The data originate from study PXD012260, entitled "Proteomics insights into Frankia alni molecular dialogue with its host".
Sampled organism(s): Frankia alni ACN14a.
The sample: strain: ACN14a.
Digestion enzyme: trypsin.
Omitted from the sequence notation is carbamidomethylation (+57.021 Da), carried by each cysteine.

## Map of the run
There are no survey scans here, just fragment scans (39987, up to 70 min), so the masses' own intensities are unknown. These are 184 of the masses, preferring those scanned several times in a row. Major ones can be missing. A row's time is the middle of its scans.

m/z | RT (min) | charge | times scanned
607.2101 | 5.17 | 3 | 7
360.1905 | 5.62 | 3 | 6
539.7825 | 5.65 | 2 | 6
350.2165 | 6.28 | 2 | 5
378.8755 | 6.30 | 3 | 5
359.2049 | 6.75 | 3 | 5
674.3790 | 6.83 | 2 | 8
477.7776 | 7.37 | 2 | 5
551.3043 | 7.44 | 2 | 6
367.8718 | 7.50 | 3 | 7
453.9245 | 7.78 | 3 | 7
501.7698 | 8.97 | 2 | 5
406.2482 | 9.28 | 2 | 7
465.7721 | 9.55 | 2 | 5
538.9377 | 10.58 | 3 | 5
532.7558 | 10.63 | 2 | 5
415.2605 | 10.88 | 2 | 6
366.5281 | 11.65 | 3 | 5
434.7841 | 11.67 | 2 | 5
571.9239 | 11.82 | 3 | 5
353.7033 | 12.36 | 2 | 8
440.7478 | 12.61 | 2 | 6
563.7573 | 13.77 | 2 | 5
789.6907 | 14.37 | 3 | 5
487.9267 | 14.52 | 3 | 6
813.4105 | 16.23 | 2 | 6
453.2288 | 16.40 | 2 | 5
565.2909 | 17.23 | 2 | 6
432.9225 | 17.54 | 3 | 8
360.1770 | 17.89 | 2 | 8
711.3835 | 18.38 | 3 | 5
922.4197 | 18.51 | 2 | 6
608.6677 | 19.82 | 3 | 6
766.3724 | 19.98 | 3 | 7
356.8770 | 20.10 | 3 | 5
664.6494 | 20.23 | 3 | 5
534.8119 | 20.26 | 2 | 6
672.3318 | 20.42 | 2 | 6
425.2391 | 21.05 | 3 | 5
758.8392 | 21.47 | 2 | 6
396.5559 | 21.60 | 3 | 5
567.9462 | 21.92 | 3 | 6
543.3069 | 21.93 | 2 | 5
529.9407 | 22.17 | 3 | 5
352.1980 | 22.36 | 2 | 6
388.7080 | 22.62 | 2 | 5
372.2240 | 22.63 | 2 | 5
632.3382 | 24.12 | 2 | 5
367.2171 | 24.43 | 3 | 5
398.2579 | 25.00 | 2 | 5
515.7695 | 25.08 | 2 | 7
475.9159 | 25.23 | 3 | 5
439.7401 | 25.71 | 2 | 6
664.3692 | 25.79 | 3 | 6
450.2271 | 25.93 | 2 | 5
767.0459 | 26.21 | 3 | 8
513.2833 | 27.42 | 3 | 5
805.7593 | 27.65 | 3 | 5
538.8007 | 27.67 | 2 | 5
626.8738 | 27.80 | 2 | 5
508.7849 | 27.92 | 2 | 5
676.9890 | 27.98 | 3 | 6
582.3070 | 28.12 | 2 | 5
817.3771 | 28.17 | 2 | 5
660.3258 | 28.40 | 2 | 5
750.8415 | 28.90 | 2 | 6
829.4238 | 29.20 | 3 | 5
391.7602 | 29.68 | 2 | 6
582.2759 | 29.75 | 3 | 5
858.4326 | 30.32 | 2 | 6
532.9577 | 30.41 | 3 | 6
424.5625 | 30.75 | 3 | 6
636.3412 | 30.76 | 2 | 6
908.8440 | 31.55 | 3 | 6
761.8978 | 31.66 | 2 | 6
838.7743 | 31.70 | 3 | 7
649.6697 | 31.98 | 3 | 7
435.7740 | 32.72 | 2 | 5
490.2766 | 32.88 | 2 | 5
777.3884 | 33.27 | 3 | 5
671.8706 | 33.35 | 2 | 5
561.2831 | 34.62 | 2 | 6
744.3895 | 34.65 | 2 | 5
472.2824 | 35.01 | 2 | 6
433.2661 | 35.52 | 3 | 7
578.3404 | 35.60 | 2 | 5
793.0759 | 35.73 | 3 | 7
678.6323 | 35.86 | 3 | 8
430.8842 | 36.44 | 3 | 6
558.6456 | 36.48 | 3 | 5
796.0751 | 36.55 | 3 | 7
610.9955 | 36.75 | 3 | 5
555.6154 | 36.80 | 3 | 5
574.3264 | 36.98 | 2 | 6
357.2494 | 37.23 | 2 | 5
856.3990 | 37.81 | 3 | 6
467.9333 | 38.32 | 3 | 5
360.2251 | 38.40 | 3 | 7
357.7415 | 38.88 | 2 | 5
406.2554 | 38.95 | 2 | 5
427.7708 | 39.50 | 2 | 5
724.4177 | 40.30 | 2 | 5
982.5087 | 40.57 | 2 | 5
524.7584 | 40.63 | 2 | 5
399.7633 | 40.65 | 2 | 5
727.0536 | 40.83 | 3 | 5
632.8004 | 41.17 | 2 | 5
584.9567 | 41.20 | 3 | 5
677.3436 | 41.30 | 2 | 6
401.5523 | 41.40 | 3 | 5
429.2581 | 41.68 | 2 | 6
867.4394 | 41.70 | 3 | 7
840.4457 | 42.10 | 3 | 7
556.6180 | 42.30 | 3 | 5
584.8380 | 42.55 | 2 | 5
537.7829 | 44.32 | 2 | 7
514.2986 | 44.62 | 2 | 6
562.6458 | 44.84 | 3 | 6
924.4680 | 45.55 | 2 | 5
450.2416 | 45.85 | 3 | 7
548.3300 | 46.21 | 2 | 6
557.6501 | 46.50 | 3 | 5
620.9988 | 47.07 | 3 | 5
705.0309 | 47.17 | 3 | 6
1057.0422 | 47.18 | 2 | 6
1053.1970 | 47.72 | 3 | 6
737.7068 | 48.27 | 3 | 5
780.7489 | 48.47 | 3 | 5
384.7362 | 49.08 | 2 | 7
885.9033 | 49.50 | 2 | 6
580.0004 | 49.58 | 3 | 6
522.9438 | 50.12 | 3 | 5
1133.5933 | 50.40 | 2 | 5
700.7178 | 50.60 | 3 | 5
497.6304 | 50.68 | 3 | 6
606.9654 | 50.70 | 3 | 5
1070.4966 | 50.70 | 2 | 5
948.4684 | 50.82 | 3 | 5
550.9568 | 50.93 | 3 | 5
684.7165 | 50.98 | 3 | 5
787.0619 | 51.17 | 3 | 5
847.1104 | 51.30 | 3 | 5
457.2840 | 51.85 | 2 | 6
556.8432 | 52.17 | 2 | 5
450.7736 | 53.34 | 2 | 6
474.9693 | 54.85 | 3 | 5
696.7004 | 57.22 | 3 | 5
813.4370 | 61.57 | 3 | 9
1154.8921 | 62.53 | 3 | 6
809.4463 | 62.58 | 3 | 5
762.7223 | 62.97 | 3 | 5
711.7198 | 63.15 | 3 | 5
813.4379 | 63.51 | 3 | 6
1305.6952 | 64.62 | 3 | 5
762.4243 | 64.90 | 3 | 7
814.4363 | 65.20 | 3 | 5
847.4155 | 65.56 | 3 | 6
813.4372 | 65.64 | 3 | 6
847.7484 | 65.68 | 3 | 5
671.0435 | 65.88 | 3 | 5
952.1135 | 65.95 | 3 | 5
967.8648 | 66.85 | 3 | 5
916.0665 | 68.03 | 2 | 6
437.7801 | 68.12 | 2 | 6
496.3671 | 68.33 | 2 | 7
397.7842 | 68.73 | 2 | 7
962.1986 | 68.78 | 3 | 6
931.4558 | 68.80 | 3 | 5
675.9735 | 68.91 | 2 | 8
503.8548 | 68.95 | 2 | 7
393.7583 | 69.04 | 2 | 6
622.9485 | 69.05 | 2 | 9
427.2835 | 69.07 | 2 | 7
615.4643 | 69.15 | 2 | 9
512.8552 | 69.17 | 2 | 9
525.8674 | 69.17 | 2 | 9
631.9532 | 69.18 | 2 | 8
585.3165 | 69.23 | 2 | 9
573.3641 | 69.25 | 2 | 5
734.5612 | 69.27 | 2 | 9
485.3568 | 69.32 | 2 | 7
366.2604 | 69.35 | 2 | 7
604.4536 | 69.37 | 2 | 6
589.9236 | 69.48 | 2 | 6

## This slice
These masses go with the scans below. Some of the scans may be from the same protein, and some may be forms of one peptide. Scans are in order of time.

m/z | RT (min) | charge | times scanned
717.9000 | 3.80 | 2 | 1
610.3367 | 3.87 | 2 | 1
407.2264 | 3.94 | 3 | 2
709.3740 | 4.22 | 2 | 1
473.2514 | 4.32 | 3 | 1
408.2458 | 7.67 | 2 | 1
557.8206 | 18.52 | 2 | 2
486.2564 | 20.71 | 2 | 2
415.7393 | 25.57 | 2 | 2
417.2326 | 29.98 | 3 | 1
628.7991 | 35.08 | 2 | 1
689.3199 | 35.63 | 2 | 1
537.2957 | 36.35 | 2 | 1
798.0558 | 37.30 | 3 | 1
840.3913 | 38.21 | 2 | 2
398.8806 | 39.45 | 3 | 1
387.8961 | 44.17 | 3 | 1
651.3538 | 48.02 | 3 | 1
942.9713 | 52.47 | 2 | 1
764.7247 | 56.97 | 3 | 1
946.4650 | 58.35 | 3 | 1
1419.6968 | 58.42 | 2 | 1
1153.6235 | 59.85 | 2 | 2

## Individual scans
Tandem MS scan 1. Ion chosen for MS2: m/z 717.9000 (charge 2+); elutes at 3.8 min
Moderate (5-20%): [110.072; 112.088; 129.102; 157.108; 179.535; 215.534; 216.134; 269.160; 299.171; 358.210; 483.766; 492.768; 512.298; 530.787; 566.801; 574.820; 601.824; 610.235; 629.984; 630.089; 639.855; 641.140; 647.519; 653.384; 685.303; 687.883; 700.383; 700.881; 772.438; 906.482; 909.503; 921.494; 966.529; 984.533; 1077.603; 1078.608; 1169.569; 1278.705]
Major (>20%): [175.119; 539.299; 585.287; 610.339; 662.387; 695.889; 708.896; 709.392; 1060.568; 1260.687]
Ranking:
* SKAAPAHTAAPTRR: 99%
Assigned peaks:
175.12	y1
772.44	y7
909.50	y8
1077.60	y10
539.30	y10^2
574.82	y11^2
610.34	y12^2
216.13	b2
358.21	b4
906.48	b10
1260.69	b13
157.11	y1-H2O
512.30	y4-NH3
653.38	y6-H2O
1060.57	y10-NH3
530.79	y10-NH3^2
601.82	y12-NH3^2
269.16	b3-H2O
708.90	precursor-H2O^2
709.39	precursor-NH3^2
110.07	immonium H
112.09	immonium R-NH3

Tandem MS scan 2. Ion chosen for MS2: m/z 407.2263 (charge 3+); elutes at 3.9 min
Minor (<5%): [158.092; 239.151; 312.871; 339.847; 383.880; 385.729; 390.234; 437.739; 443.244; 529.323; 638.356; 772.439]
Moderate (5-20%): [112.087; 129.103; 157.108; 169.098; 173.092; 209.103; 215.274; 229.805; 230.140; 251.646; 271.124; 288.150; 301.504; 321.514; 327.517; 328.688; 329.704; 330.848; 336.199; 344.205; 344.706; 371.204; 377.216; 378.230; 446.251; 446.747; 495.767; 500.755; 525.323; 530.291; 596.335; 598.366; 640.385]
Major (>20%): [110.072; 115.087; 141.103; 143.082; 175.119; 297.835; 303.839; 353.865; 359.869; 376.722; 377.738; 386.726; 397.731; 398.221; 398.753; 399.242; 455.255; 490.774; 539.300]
Relative to scan 1, the neutral mass is about 215.13 Da lighter. Shared peaks include scan 1's y1, y7 and y10^2. Shifted by that mass: that scan's b4 to 143.08 (b2 here).
Ranking:
* AAPAHTAAPTRR: 99%
Assigned peaks:
175.12	y1
529.32	y4
336.20	y6^2
772.44	y7
386.73	y7^2
455.26	y8^2
490.77	y9^2
327.52	y9^3
539.30	y10^2
359.87	y10^3
143.08	b2
157.11	y1-H2O
158.09	y1-NH3
446.25	y8-H2O^2
530.29	y10-H2O^2
115.09	a2
141.10	int AP-CO
169.10	int AP
173.09	int TA
209.10	int AH
110.07	immonium H
112.09	immonium R-NH3

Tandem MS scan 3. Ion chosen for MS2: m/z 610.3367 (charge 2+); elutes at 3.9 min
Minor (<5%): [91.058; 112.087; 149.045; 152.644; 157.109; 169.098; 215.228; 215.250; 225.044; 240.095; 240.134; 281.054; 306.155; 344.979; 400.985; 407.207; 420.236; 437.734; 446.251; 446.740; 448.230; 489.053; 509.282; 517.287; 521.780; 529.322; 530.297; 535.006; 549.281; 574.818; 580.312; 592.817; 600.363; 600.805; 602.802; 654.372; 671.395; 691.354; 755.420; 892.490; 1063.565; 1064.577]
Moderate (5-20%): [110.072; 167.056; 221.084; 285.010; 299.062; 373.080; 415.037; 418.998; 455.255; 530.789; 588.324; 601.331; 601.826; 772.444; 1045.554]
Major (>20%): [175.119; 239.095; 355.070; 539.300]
The same neutral mass as scan 2, in a different charge state and at about the same time. Shared peaks include that scan's y1, y4, y7, y8^2 and y10^2.
Ranking:
* AAPAHTAAPTRR: 99%
Assigned peaks:
175.12	y1
529.32	y4
600.36	y5
671.40	y6
772.44	y7
455.26	y8^2
539.30	y10^2
574.82	y11^2
240.13	b3
448.23	b5
549.28	b6
691.35	b8
1045.55	b11
157.11	y1-H2O
654.37	y6-NH3
755.42	y7-NH3
446.25	y8-H2O^2
446.74	y8-NH3^2
530.30	y10-H2O^2
530.79	y10-NH3^2
420.24	a5
601.33	precursor-H2O^2
601.83	precursor-NH3^2
306.16	int PAH
407.21	int PAHT
110.07	immonium H
112.09	immonium R-NH3

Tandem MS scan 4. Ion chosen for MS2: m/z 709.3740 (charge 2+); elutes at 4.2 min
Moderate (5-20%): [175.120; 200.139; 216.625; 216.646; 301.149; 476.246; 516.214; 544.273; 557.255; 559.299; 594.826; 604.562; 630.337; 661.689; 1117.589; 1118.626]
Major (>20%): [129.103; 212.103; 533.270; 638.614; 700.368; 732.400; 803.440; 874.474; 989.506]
Ranking:
* GTAAKDAAAKGETAR: 99%
Assigned peaks:
175.12	y1
476.25	y4
533.27	y5
732.40	y7
803.44	y8
874.47	y9
989.51	y10
1117.59	y11
559.30	y11^2
594.83	y12^2
630.34	y13^2
301.15	b4
544.27	b6
212.10	b3-H2O
700.37	precursor-H2O^2
200.14	int AK

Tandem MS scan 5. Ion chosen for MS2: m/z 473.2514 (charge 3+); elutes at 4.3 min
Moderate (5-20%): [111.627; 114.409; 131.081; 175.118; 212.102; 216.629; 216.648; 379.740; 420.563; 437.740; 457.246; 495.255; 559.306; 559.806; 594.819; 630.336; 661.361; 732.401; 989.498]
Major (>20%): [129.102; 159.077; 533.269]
The same neutral mass as scan 4, at another charge and at about the same time. Shared peaks include scan 4's y1, y5, y7, y10, y11^2, y12^2 and y13^2.
Ranking:
* GTAAKDAAAKGETAR: 99%
Assigned peaks:
175.12	y1
533.27	y5
661.36	y6
732.40	y7
437.74	y9^2
989.50	y10
495.26	y10^2
559.31	y11^2
594.82	y12^2
630.34	y13^2
420.56	y13^3
159.08	b2
212.10	b3-H2O
131.08	a2
559.81	y11^2 iso1

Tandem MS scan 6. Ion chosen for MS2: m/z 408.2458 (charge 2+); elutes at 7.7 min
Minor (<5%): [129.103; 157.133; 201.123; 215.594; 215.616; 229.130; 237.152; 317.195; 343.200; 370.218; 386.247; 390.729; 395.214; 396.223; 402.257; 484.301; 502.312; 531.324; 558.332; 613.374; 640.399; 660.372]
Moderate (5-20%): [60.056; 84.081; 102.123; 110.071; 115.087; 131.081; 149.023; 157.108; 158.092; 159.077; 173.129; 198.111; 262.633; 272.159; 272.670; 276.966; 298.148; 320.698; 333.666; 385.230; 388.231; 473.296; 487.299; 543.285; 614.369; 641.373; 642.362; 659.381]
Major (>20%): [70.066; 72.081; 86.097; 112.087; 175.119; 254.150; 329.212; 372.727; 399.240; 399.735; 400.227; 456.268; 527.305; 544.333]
Ranking:
* ASIAAARR: 99%
Assigned peaks:
175.12	y1
402.26	y3
473.30	y4
237.15	y4^2
544.33	y5
272.67	y5^2
329.21	y6^2
372.73	y7^2
159.08	b2
272.16	b3
343.20	b4
641.37	b7
157.11	y1-H2O
158.09	y1-NH3
385.23	y3-NH3
456.27	y4-NH3
527.31	y5-NH3
320.70	y6-NH3^2
254.15	b3-H2O
396.22	b5-H2O
131.08	a2
399.24	precursor-H2O^2
399.74	precursor-NH3^2
173.13	int SI-CO
201.12	int SI
370.22	int AAAR
86.10	immonium L/I
112.09	immonium R-NH3

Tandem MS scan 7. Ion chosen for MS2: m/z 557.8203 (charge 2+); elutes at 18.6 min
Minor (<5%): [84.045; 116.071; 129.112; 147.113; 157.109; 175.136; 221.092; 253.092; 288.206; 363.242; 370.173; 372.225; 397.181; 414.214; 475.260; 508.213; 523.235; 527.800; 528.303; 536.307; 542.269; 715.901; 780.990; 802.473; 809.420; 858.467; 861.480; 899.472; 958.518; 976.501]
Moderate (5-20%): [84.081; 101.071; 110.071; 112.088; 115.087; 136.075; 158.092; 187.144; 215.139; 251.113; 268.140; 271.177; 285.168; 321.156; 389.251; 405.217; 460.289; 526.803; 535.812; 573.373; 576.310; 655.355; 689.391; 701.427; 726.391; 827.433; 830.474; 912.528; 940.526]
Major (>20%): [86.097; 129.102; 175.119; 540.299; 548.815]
Ranking:
* QREQLATLR: 99%
Assigned peaks:
175.12	y1
288.21	y2
389.25	y3
460.29	y4
573.37	y5
701.43	y6
830.47	y7
285.17	b2
414.21	b3
542.27	b4
655.36	b5
726.39	b6
827.43	b7
940.53	b8
157.11	y1-H2O
158.09	y1-NH3
271.18	y2-NH3
372.23	y3-NH3
268.14	b2-NH3
397.18	b3-NH3
405.22	b7-H2O^2
101.07	a1
912.53	a8
548.82	precursor-H2O^2
187.14	int TL-CO
215.14	int TL
84.05	immonium E-H2O
86.10	immonium L/I
112.09	immonium R-NH3
129.11	immonium R

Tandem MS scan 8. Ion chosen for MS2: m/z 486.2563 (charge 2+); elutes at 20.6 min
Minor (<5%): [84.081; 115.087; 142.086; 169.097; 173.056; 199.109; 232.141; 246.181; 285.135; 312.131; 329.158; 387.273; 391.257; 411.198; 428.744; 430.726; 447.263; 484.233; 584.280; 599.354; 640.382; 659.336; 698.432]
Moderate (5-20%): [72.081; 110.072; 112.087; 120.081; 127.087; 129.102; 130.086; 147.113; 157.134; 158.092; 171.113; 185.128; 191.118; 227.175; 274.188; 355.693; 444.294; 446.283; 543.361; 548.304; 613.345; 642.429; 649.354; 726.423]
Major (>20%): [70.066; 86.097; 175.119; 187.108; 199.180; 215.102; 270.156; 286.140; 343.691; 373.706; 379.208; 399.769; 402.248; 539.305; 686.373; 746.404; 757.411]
Ranking:
* DVAFHQVR: 99%
Assigned peaks:
175.12	y1
274.19	y2
402.25	y3
539.31	y4
270.16	y4^2
686.37	y5
343.69	y5^2
757.41	y6
379.21	y6^2
428.74	y7^2
215.10	b2
286.14	b3
158.09	y1-NH3
187.11	a2
171.11	int VA
285.14	int FH
484.23	int AFHQ
72.08	immonium V
110.07	immonium H
112.09	immonium R-NH3
120.08	immonium F
Likely co-fragmented peptide: GDRVVIVGR, 2+, precursor 485.79. Ions: b2 173.06, y2 232.14, b3 329.16, y4 444.29, y5 543.36, b6 640.38, y6 642.43

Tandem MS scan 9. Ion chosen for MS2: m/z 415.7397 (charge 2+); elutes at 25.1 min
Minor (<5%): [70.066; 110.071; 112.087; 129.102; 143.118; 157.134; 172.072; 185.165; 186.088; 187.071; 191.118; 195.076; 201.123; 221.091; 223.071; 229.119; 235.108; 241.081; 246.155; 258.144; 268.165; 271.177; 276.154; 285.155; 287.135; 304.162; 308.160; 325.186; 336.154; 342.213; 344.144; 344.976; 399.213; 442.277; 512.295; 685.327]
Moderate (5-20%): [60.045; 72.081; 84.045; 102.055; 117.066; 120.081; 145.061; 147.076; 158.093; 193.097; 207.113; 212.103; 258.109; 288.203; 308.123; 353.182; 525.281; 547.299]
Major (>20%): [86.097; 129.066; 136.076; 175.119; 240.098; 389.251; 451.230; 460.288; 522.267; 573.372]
Compared with scan 7, the neutral mass is about 284.16 Da lighter. The peaks in common include scan 7's y1, y2, y3, y4 and y5. Moved by the same mass: scan 7's b4 to 258.11 (b2 here).
Ranking:
* EQLATLR: 99%
Assigned peaks:
175.12	y1
288.20	y2
389.25	y3
460.29	y4
573.37	y5
258.11	b2
158.09	y1-NH3
271.18	y2-NH3
442.28	y4-H2O
342.21	y6-H2O^2
240.10	b2-H2O
241.08	b2-NH3
353.18	b3-H2O
102.06	a1
84.05	immonium E-H2O
86.10	immonium L/I
112.09	immonium R-NH3
Likely co-fragmented peptide: SGYAFER, 2+, precursor 415.20. Ions: b2 145.06, y2 304.16, b3 308.12, y3 451.23, y4 522.27, y5 685.33

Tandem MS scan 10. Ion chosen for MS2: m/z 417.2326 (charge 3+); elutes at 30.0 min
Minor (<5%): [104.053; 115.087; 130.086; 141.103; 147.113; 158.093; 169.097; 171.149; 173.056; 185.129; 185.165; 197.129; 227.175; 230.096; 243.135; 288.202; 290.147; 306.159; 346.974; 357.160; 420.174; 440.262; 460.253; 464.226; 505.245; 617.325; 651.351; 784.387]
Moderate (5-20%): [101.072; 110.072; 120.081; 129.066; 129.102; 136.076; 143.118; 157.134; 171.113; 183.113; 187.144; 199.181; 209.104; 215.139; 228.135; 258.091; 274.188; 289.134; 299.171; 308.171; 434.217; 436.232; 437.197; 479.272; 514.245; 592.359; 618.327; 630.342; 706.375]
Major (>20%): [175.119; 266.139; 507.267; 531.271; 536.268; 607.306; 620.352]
Ranking:
* AHVQALVPCVR: 99%
Assigned peaks:
175.12	y1
274.19	y2
434.22	y3
531.27	y4
266.14	y4^2
630.34	y5
209.10	b2
308.17	b3
436.23	b4
507.27	b5
620.35	b6
158.09	y1-NH3
514.25	y4-NH3
479.27	a5
592.36	a6
157.13	int AL-CO
185.13	int AL
197.13	int VP
228.14	int VQ
230.10	int PC-CO
258.09	int PC
299.17	int VQA
357.16	int VPC
101.07	immonium Q
110.07	immonium H

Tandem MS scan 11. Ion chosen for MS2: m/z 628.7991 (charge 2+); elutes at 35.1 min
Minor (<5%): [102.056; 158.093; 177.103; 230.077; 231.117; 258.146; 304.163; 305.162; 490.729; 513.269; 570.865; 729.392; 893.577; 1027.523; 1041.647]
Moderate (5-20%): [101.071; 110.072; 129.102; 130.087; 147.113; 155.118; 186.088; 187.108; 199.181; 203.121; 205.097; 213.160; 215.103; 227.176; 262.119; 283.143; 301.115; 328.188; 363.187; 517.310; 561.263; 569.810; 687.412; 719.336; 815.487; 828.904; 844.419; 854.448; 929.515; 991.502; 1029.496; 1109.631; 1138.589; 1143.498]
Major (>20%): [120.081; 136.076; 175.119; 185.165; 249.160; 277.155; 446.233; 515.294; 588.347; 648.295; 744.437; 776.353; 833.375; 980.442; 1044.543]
Ranking:
* LYFGGASDAAER: 99%
Assigned peaks:
175.12	y1
304.16	y2
446.23	y4
561.26	y5
648.30	y6
719.34	y7
776.35	y8
833.38	y9
980.44	y10
490.73	y10^2
1143.50	y11
277.16	b2
158.09	y1-NH3
249.16	a2
177.10	int FG-CO
186.09	int GGA
205.10	int FG
262.12	int FGG
102.06	immonium E
120.08	immonium F
136.08	immonium Y
Likely co-fragmented peptide: VIDNAGVAAASLR, 2+, precursor 628.85. Ions: b2 213.16, b3 328.19, b5 513.27, y5 517.31, y6 588.35, y7 687.41, y8 744.44, y10 929.52, y11 1044.54

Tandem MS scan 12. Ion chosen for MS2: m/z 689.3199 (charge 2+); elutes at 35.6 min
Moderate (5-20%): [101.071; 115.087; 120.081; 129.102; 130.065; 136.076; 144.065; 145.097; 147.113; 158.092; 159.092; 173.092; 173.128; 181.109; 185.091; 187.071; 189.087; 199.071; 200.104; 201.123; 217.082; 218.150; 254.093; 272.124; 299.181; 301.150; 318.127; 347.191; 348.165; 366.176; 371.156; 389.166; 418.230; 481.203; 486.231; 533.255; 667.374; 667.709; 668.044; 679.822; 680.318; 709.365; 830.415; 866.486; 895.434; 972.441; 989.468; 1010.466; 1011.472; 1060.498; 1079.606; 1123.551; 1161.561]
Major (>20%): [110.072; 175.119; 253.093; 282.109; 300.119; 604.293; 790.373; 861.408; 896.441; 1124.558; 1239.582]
Ranking:
* DTTAQAWADAEAK: 99%
Assigned peaks:
147.11	y1
218.15	y2
347.19	y3
418.23	y4
533.26	y5
604.29	y6
790.37	y7
861.41	y8
989.47	y9
1060.50	y10
1161.56	y11
217.08	b2
318.13	b3
389.17	b4
129.10	y1-H2O
201.12	y2-NH3
972.44	y9-NH3
486.23	y9-H2O^2
199.07	b2-H2O
300.12	b3-H2O
371.16	b4-H2O
189.09	a2
680.32	precursor-H2O^2
272.12	int AEA
301.15	int TAQ
101.07	immonium Q
159.09	immonium W

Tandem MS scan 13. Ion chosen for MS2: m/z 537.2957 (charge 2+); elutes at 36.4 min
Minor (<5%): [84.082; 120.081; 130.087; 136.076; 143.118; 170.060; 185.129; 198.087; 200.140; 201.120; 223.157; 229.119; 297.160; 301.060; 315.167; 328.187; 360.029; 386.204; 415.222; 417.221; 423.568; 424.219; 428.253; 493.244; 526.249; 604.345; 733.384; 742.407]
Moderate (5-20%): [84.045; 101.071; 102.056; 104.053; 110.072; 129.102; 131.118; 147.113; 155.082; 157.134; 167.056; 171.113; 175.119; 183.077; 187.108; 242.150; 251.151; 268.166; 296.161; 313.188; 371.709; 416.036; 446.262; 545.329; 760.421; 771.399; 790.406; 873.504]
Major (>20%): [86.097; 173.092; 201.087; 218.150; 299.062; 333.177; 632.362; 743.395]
Ranking:
* EALQSVIDAK: 99%
Assigned peaks:
147.11	y1
218.15	y2
333.18	y3
446.26	y4
545.33	y5
632.36	y6
760.42	y7
873.50	y8
201.09	b2
129.10	y1-H2O
130.09	y1-NH3
200.14	y2-H2O
315.17	y3-H2O
428.25	y4-H2O
742.41	y7-H2O
743.40	y7-NH3
371.71	y7-H2O^2
183.08	b2-H2O
296.16	b3-H2O
424.22	b4-H2O
102.06	a1
173.09	a2
157.13	int AL-CO
185.13	int AL
187.11	int SV
229.12	int ID
242.15	int LQ
313.19	int ALQ
328.19	int VID
415.22	int SVID
84.05	immonium E-H2O
84.08	immonium K-NH3
86.10	immonium L/I
101.07	immonium Q

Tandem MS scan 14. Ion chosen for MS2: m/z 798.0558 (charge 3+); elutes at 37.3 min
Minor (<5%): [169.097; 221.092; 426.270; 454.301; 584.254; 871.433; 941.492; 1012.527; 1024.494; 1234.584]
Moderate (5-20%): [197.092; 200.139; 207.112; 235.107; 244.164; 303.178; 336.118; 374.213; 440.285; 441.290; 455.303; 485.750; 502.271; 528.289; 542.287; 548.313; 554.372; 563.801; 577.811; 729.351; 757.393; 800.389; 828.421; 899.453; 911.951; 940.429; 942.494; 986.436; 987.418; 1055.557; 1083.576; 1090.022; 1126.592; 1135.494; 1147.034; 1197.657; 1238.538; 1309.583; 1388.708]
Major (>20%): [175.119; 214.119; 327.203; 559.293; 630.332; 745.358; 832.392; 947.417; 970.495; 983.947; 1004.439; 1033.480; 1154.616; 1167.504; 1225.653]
Ranking:
* VNIVSGRDELAAYGDSDAGQAQR: 99%
Assigned peaks:
175.12	y1
303.18	y2
374.21	y3
502.27	y4
559.29	y5
630.33	y6
745.36	y7
832.39	y8
947.42	y9
1004.44	y10
1167.50	y11
584.25	y11^2
1238.54	y12
1309.58	y13
940.43	y18^2
983.95	y19^2
1033.48	y20^2
1090.02	y21^2
1147.03	y22^2
214.12	b2
327.20	b3
426.27	b4
970.50	b9
485.75	b9^2
1083.58	b10
1154.62	b11
577.81	b11^2
1225.65	b12
1388.71	b13
986.44	y10-H2O
987.42	y10-NH3
197.09	b2-NH3
942.49	a9
1197.66	a12
207.11	int AY-CO
221.09	int YG
235.11	int AY
336.12	int YGD

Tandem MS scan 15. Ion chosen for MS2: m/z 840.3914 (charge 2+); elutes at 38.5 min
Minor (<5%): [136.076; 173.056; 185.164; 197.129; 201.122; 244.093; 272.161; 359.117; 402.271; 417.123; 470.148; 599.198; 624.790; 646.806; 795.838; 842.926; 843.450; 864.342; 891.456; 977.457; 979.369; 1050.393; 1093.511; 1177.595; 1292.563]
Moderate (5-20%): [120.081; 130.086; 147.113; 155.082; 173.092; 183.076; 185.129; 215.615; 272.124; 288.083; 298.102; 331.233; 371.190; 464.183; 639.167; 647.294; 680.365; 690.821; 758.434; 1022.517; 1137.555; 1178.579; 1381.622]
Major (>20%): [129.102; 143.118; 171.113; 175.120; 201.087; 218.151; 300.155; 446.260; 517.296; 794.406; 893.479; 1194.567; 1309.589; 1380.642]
Ranking:
* VAEADGDEVNYADIAK: 99%
Assigned peaks:
147.11	y1
218.15	y2
331.23	y3
446.26	y4
517.30	y5
680.37	y6
794.41	y7
893.48	y8
1022.52	y9
1137.56	y10
1194.57	y11
1309.59	y12
1380.64	y13
690.82	y13^2
171.11	b2
300.16	b3
371.19	b4
129.10	y1-H2O
130.09	y1-NH3
201.12	y2-NH3
1292.56	y12-NH3
143.12	a2
272.16	a3
173.06	int DG
173.09	int AE-CO
183.08	int AE-H2O
185.13	int IA
201.09	int AE
244.09	int ADG
272.12	int AEA
288.08	int DGD
359.12	int ADGD
417.12	int DGDE
136.08	immonium Y

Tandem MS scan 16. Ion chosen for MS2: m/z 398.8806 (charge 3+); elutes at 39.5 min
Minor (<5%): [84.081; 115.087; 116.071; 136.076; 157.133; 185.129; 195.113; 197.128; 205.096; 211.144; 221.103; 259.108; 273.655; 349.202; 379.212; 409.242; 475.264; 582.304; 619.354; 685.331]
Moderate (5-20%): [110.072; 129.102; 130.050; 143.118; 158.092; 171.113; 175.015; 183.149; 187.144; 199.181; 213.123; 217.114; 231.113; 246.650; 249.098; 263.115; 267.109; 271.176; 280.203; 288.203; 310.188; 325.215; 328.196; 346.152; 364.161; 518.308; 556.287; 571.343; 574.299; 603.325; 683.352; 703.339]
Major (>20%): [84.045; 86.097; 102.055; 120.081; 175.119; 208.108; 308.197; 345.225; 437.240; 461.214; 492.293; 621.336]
Ranking:
* EHPPLEFGLR: 99%
Assigned peaks:
175.12	y1
288.20	y2
345.23	y3
492.29	y4
246.65	y4^2
621.34	y5
267.11	b2
364.16	b3
461.21	b4
231.11	b4^2
574.30	b5
703.34	b6
158.09	y1-NH3
271.18	y2-NH3
328.20	y3-NH3
475.26	y4-NH3
603.33	y5-H2O
249.10	b2-H2O
346.15	b3-H2O
556.29	b5-H2O
685.33	b6-H2O
102.06	a1
143.12	int GL-CO
171.11	int GL
183.15	int PL-CO
195.11	int PP
205.10	int FG
211.14	int PL
308.20	int PPL
437.24	int PPLE
84.05	immonium E-H2O
86.10	immonium L/I
110.07	immonium H
120.08	immonium F

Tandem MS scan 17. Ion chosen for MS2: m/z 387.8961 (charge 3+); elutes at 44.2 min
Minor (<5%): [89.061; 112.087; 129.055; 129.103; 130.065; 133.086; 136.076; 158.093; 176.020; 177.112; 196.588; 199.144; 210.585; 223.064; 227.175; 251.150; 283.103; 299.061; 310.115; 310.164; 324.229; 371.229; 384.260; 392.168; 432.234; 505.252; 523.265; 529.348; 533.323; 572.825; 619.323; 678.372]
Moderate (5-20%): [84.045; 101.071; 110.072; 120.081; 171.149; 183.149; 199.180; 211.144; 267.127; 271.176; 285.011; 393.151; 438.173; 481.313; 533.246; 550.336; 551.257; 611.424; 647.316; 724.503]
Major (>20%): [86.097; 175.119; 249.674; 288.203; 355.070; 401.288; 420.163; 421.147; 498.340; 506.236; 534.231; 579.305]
Ranking:
* QGDHLLPLLR: 99%
Assigned peaks:
175.12	y1
288.20	y2
401.29	y3
498.34	y4
249.67	y4^2
611.42	y5
724.50	y6
438.17	b4
551.26	b5
271.18	y2-NH3
384.26	y3-NH3
481.31	y4-NH3
283.10	b3-H2O
420.16	b4-H2O
421.15	b4-NH3
210.59	b4-H2O^2
533.25	b5-H2O
534.23	b5-NH3
267.13	b5-H2O^2
647.32	b6-NH3
101.07	a1
158.09	a2
523.27	a5
183.15	int LP-CO
199.18	int LL-CO
211.14	int LP
227.18	int LL
251.15	int HL
310.12	int GDH
324.23	int LLP
84.05	immonium Q-NH3
86.10	immonium L/I
110.07	immonium H
112.09	immonium R-NH3

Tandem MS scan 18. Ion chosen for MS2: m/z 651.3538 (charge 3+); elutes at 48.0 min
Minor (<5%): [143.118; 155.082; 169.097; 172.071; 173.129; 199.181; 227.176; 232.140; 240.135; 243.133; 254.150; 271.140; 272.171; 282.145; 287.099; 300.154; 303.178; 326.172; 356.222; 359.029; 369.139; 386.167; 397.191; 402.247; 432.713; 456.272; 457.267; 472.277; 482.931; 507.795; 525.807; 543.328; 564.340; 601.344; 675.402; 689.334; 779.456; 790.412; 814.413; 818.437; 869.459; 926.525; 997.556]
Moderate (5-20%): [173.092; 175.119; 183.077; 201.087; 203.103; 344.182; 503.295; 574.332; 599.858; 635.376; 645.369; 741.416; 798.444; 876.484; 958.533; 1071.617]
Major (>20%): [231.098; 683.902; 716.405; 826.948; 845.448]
Ranking:
* EAVGNDPAALAFPRPLTGR: 90%
Assigned peaks:
175.12	y1
232.14	y2
543.33	y5
472.28	y8^2
507.80	y9^2
564.34	y10^2
599.86	y11^2
635.38	y12^2
683.90	y13^2
741.42	y14^2
798.44	y15^2
826.95	y16^2
876.48	y17^2
201.09	b2
300.15	b3
779.46	y7-NH3
926.53	y8-NH3
997.56	y9-NH3
818.44	y16-NH3^2
183.08	b2-H2O
282.15	b3-H2O
173.09	a2
169.10	int PA
172.07	int GN
240.14	int PAA
271.14	int VGN
287.10	int GND
386.17	int VGND

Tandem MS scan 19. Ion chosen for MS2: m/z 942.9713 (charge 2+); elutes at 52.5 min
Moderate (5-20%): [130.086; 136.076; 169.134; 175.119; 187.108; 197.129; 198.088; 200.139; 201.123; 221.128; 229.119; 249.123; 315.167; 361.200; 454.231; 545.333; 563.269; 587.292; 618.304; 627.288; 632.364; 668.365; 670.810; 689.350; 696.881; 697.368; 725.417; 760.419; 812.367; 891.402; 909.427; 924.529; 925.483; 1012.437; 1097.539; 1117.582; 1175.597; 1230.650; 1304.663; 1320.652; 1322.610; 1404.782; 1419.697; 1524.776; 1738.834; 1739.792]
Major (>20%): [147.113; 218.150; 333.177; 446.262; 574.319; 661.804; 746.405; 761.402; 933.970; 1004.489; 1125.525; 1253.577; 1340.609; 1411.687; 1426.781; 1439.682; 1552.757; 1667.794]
Relative to scan 13, this peptide measures about 811.35 Da heavier. The peaks in common include scan 13's y1, y2, y3, y4, y5, y6 and y7. Moved by the same mass: scan 13's b2 to 1012.44 (b8 here).
Ranking:
* FTDEYREALQSVIDAK: 99%
Assigned peaks:
147.11	y1
218.15	y2
333.18	y3
446.26	y4
545.33	y5
632.36	y6
760.42	y7
696.88	y12^2
761.40	y13^2
249.12	b2
812.37	b6
1012.44	b8
1125.53	b9
563.27	b9^2
1253.58	b10
627.29	b10^2
1340.61	b11
670.81	b11^2
1439.68	b12
1552.76	b13
1667.79	b14
1738.83	b15
130.09	y1-NH3
200.14	y2-H2O
201.12	y2-NH3
315.17	y3-H2O
1322.61	b11-H2O
661.80	b11-H2O^2
221.13	a2
1411.69	a12
1524.78	a13
933.97	precursor-H2O^2
187.11	int SV
229.12	int ID
136.08	immonium Y

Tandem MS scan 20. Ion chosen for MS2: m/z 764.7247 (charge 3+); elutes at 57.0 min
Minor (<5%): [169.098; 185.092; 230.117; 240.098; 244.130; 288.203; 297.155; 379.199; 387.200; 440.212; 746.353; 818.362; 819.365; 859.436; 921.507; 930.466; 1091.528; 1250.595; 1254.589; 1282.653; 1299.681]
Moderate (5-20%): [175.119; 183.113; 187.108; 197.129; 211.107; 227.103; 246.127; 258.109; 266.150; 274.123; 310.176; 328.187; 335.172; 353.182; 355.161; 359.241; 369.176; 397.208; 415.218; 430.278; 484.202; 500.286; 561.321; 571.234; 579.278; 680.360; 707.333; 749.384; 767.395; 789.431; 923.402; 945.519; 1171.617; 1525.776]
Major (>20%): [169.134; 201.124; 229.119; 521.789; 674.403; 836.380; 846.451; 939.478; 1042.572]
Ranking:
* EVVSPPASPEQEPVGDLMAALR: 99%
Assigned peaks:
175.12	y1
288.20	y2
359.24	y3
430.28	y4
561.32	y5
674.40	y6
789.43	y7
846.45	y8
945.52	y9
1042.57	y10
521.79	y10^2
1171.62	y11
1299.68	y12
1525.78	y14
939.48	y18^2
229.12	b2
328.19	b3
415.22	b4
680.36	b7
767.40	b8
1250.60	b12
1282.65	y12-NH3
930.47	y18-H2O^2
211.11	b2-H2O
310.18	b3-H2O
397.21	b4-H2O
749.38	b8-H2O
201.12	a2
169.10	int PA
169.13	int PV-CO
185.09	int SP
187.11	int VS
197.13	int PV
227.10	int PE
240.10	int EQ-H2O
258.11	int EQ
266.15	int PPA
274.12	int MAA
353.18	int SPPA
355.16	int PEQ
369.18	int PVGD
484.20	int PEQE
579.28	int PPASPE

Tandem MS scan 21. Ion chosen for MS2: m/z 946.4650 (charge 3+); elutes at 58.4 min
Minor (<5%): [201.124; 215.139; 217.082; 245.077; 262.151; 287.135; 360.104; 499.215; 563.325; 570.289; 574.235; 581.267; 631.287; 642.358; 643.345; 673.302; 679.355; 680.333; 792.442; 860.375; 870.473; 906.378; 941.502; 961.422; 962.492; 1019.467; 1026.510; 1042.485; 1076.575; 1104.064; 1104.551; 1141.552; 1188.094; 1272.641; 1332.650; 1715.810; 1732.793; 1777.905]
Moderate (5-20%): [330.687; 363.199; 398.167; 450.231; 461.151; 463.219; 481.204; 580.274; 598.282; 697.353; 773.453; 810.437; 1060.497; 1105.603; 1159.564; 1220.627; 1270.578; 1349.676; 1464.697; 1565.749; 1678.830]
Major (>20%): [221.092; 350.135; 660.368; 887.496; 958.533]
Ranking:
* GYELPDGQTVVLTDEDFANLPLSTSR: 99%
Assigned peaks:
262.15	y2
363.20	y3
450.23	y4
660.37	y6
330.69	y6^2
773.45	y7
887.50	y8
958.53	y9
1105.60	y10
1220.63	y11
1349.68	y12
1464.70	y13
1565.75	y14
1678.83	y15
1777.91	y16
1188.09	y22^2
221.09	b2
350.14	b3
463.22	b4
860.38	b8
961.42	b9
1060.50	b10
1159.56	b11
1272.64	b12
1732.79	b16
642.36	y6-H2O
643.35	y6-NH3
870.47	y8-NH3
941.50	y9-NH3
1332.65	y12-NH3
1042.49	b10-H2O
1141.55	b11-H2O
201.12	int TV
215.14	int LT
217.08	int TD
245.08	int DE
287.14	int GQT
360.10	int DED
398.17	int PDGQ
461.15	int TDED
499.22	int PDGQT
598.28	int PDGQTV

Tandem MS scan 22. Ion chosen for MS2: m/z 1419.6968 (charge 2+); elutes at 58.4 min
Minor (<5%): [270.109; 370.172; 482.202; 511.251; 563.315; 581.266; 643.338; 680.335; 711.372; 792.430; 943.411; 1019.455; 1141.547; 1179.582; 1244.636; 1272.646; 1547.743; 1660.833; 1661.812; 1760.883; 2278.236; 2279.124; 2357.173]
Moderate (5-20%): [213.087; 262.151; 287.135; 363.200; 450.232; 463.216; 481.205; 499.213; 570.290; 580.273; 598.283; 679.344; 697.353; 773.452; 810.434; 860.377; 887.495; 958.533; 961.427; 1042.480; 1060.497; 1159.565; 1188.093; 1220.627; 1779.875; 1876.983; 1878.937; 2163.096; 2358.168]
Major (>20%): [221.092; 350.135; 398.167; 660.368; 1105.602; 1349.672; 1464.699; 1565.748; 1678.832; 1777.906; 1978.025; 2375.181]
Ranking:
* GYELPDGQTVVLTDEDFANLPLSTSR isolated at M+1: 99%
Assigned peaks:
262.15	y2
363.20	y3
450.23	y4
563.32	y5
660.37	y6
773.45	y7
887.50	y8
958.53	y9
1105.60	y10
1220.63	y11
1349.67	y12
1464.70	y13
1565.75	y14
1678.83	y15
1777.91	y16
1876.98	y17
1978.03	y18
2163.10	y20
2375.18	y22
1188.09	y22^2
1244.64	y23^2
221.09	b2
350.14	b3
463.22	b4
860.38	b8
961.43	b9
1060.50	b10
1159.57	b11
1272.65	b12
643.34	y6-NH3
1547.74	y14-H2O
1660.83	y15-H2O
1661.81	y15-NH3
1760.88	y16-NH3
2357.17	y22-H2O
2358.17	y22-NH3
1179.58	y22-NH3^2
943.41	b9-H2O
1042.48	b10-H2O
1141.55	b11-H2O
213.09	int PD
270.11	int PDG
287.14	int GQT
398.17	int PDGQ
499.21	int PDGQT
598.28	int PDGQTV

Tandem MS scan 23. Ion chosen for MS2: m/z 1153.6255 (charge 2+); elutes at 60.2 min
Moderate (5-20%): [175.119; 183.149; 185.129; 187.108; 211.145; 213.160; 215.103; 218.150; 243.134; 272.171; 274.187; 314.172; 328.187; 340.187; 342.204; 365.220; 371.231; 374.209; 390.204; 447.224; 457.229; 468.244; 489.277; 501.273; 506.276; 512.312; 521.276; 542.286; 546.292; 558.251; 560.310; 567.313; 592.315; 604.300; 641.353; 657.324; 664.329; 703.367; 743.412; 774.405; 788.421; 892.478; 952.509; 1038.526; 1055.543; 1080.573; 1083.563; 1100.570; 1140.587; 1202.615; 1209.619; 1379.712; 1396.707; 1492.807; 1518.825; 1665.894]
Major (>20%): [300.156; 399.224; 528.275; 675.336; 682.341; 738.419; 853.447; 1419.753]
Ranking:
* AIDVLEFVPLEQVDPIYFAK: 99%
Assigned peaks:
218.15	y2
365.22	y3
738.42	y6
853.45	y7
952.51	y8
1080.57	y9
1209.62	y10
1419.75	y12
1518.83	y13
185.13	b2
300.16	b3
399.22	b4
512.31	b5
641.35	b6
788.42	b7
371.23	a4
183.15	int PL-CO
187.11	int DV-CO
211.15	int PL
213.16	int VL
215.10	int DV
243.13	int LE
328.19	int IDV
340.19	int PLE
342.20	int VLE
374.21	int PIY
390.20	int LEF
457.23	int DVLE
468.24	int PLEQ
521.28	int PIYF
567.31	int PLEQV
592.32	int PIYFA
682.34	int PLEQVD

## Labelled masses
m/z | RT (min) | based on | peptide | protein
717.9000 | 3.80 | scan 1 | SKAAPAHTAAPTRR | Non-homologous end joining protein Ku (Q0RCZ8)
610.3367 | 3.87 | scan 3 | AAPAHTAAPTRR | Non-homologous end joining protein Ku (Q0RCZ8)
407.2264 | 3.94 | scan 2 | AAPAHTAAPTRR | Non-homologous end joining protein Ku (Q0RCZ8)
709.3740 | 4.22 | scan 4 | GTAAKDAAAKGETAR | Non-homologous end joining protein Ku (Q0RCZ8)
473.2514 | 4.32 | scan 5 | GTAAKDAAAKGETAR | Non-homologous end joining protein Ku (Q0RCZ8)
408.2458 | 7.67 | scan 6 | ASIAAARR | Non-homologous end joining protein Ku (Q0RCZ8)
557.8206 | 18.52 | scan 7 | QREQLATLR | Non-homologous end joining protein Ku (Q0RCZ8)
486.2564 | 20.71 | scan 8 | DVAFHQVR | Non-homologous end joining protein Ku (Q0RCZ8)
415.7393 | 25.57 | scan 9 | EQLATLR | Non-homologous end joining protein Ku (Q0RCZ8)
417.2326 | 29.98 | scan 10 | AHVQALVPCVR | tsaD
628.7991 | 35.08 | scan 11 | LYFGGASDAAER | ssuD
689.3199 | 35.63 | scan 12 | DTTAQAWADAEAK | ssuD
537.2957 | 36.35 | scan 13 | EALQSVIDAK | Non-homologous end joining protein Ku (Q0RCZ8)
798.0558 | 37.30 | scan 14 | VNIVSGRDELAAYGDSDAGQAQR | ssuD
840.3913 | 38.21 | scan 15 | VAEADGDEVNYADIAK | Non-homologous end joining protein Ku (Q0RCZ8)
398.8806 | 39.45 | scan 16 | EHPPLEFGLR | ssuD
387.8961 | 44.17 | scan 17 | QGDHLLPLLR | ssuD
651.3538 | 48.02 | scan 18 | EAVGNDPAALAFPRPLTGR | tsaD
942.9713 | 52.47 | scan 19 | FTDEYREALQSVIDAK | Non-homologous end joining protein Ku (Q0RCZ8)
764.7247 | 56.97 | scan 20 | EVVSPPASPEQEPVGDLMAALR | Non-homologous end joining protein Ku (Q0RCZ8)
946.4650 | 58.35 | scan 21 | GYELPDGQTVVLTDEDFANLPLSTSR | Non-homologous end joining protein Ku (Q0RCZ8)
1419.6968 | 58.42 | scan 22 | GYELPDGQTVVLTDEDFANLPLSTSR isolated at M+1 | Non-homologous end joining protein Ku (Q0RCZ8)
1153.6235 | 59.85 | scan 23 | AIDVLEFVPLEQVDPIYFAK | Non-homologous end joining protein Ku (Q0RCZ8)

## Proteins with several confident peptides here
- Scans 1, 2, 3, 4, 5, 6, 7, 8, 9, 13, 15, 19, 20, 21, 22 and 23: 13 peptides of Non-homologous end joining protein Ku (ku, Q0RCZ8). These scans cover residues 28-35, 47-108, 144-152, 207-222, 227-256, 336-350 and 355-368 of its 370 residues.
- Scans 10 and 18: 2 peptides of tRNA N6-adenosine threonylcarbamoyltransferase (tsaD, Q0RM11). These scans cover residues 55-65 and 193-211 of its 356 residues.
- Scans 11, 12, 14, 16 and 17: 5 peptides of Alkanesulfonate monooxygenase (ssuD, Q0RHF4). These scans cover residues 106-128, 177-188, 224-233, 240-252 and 345-354 of its 357 residues.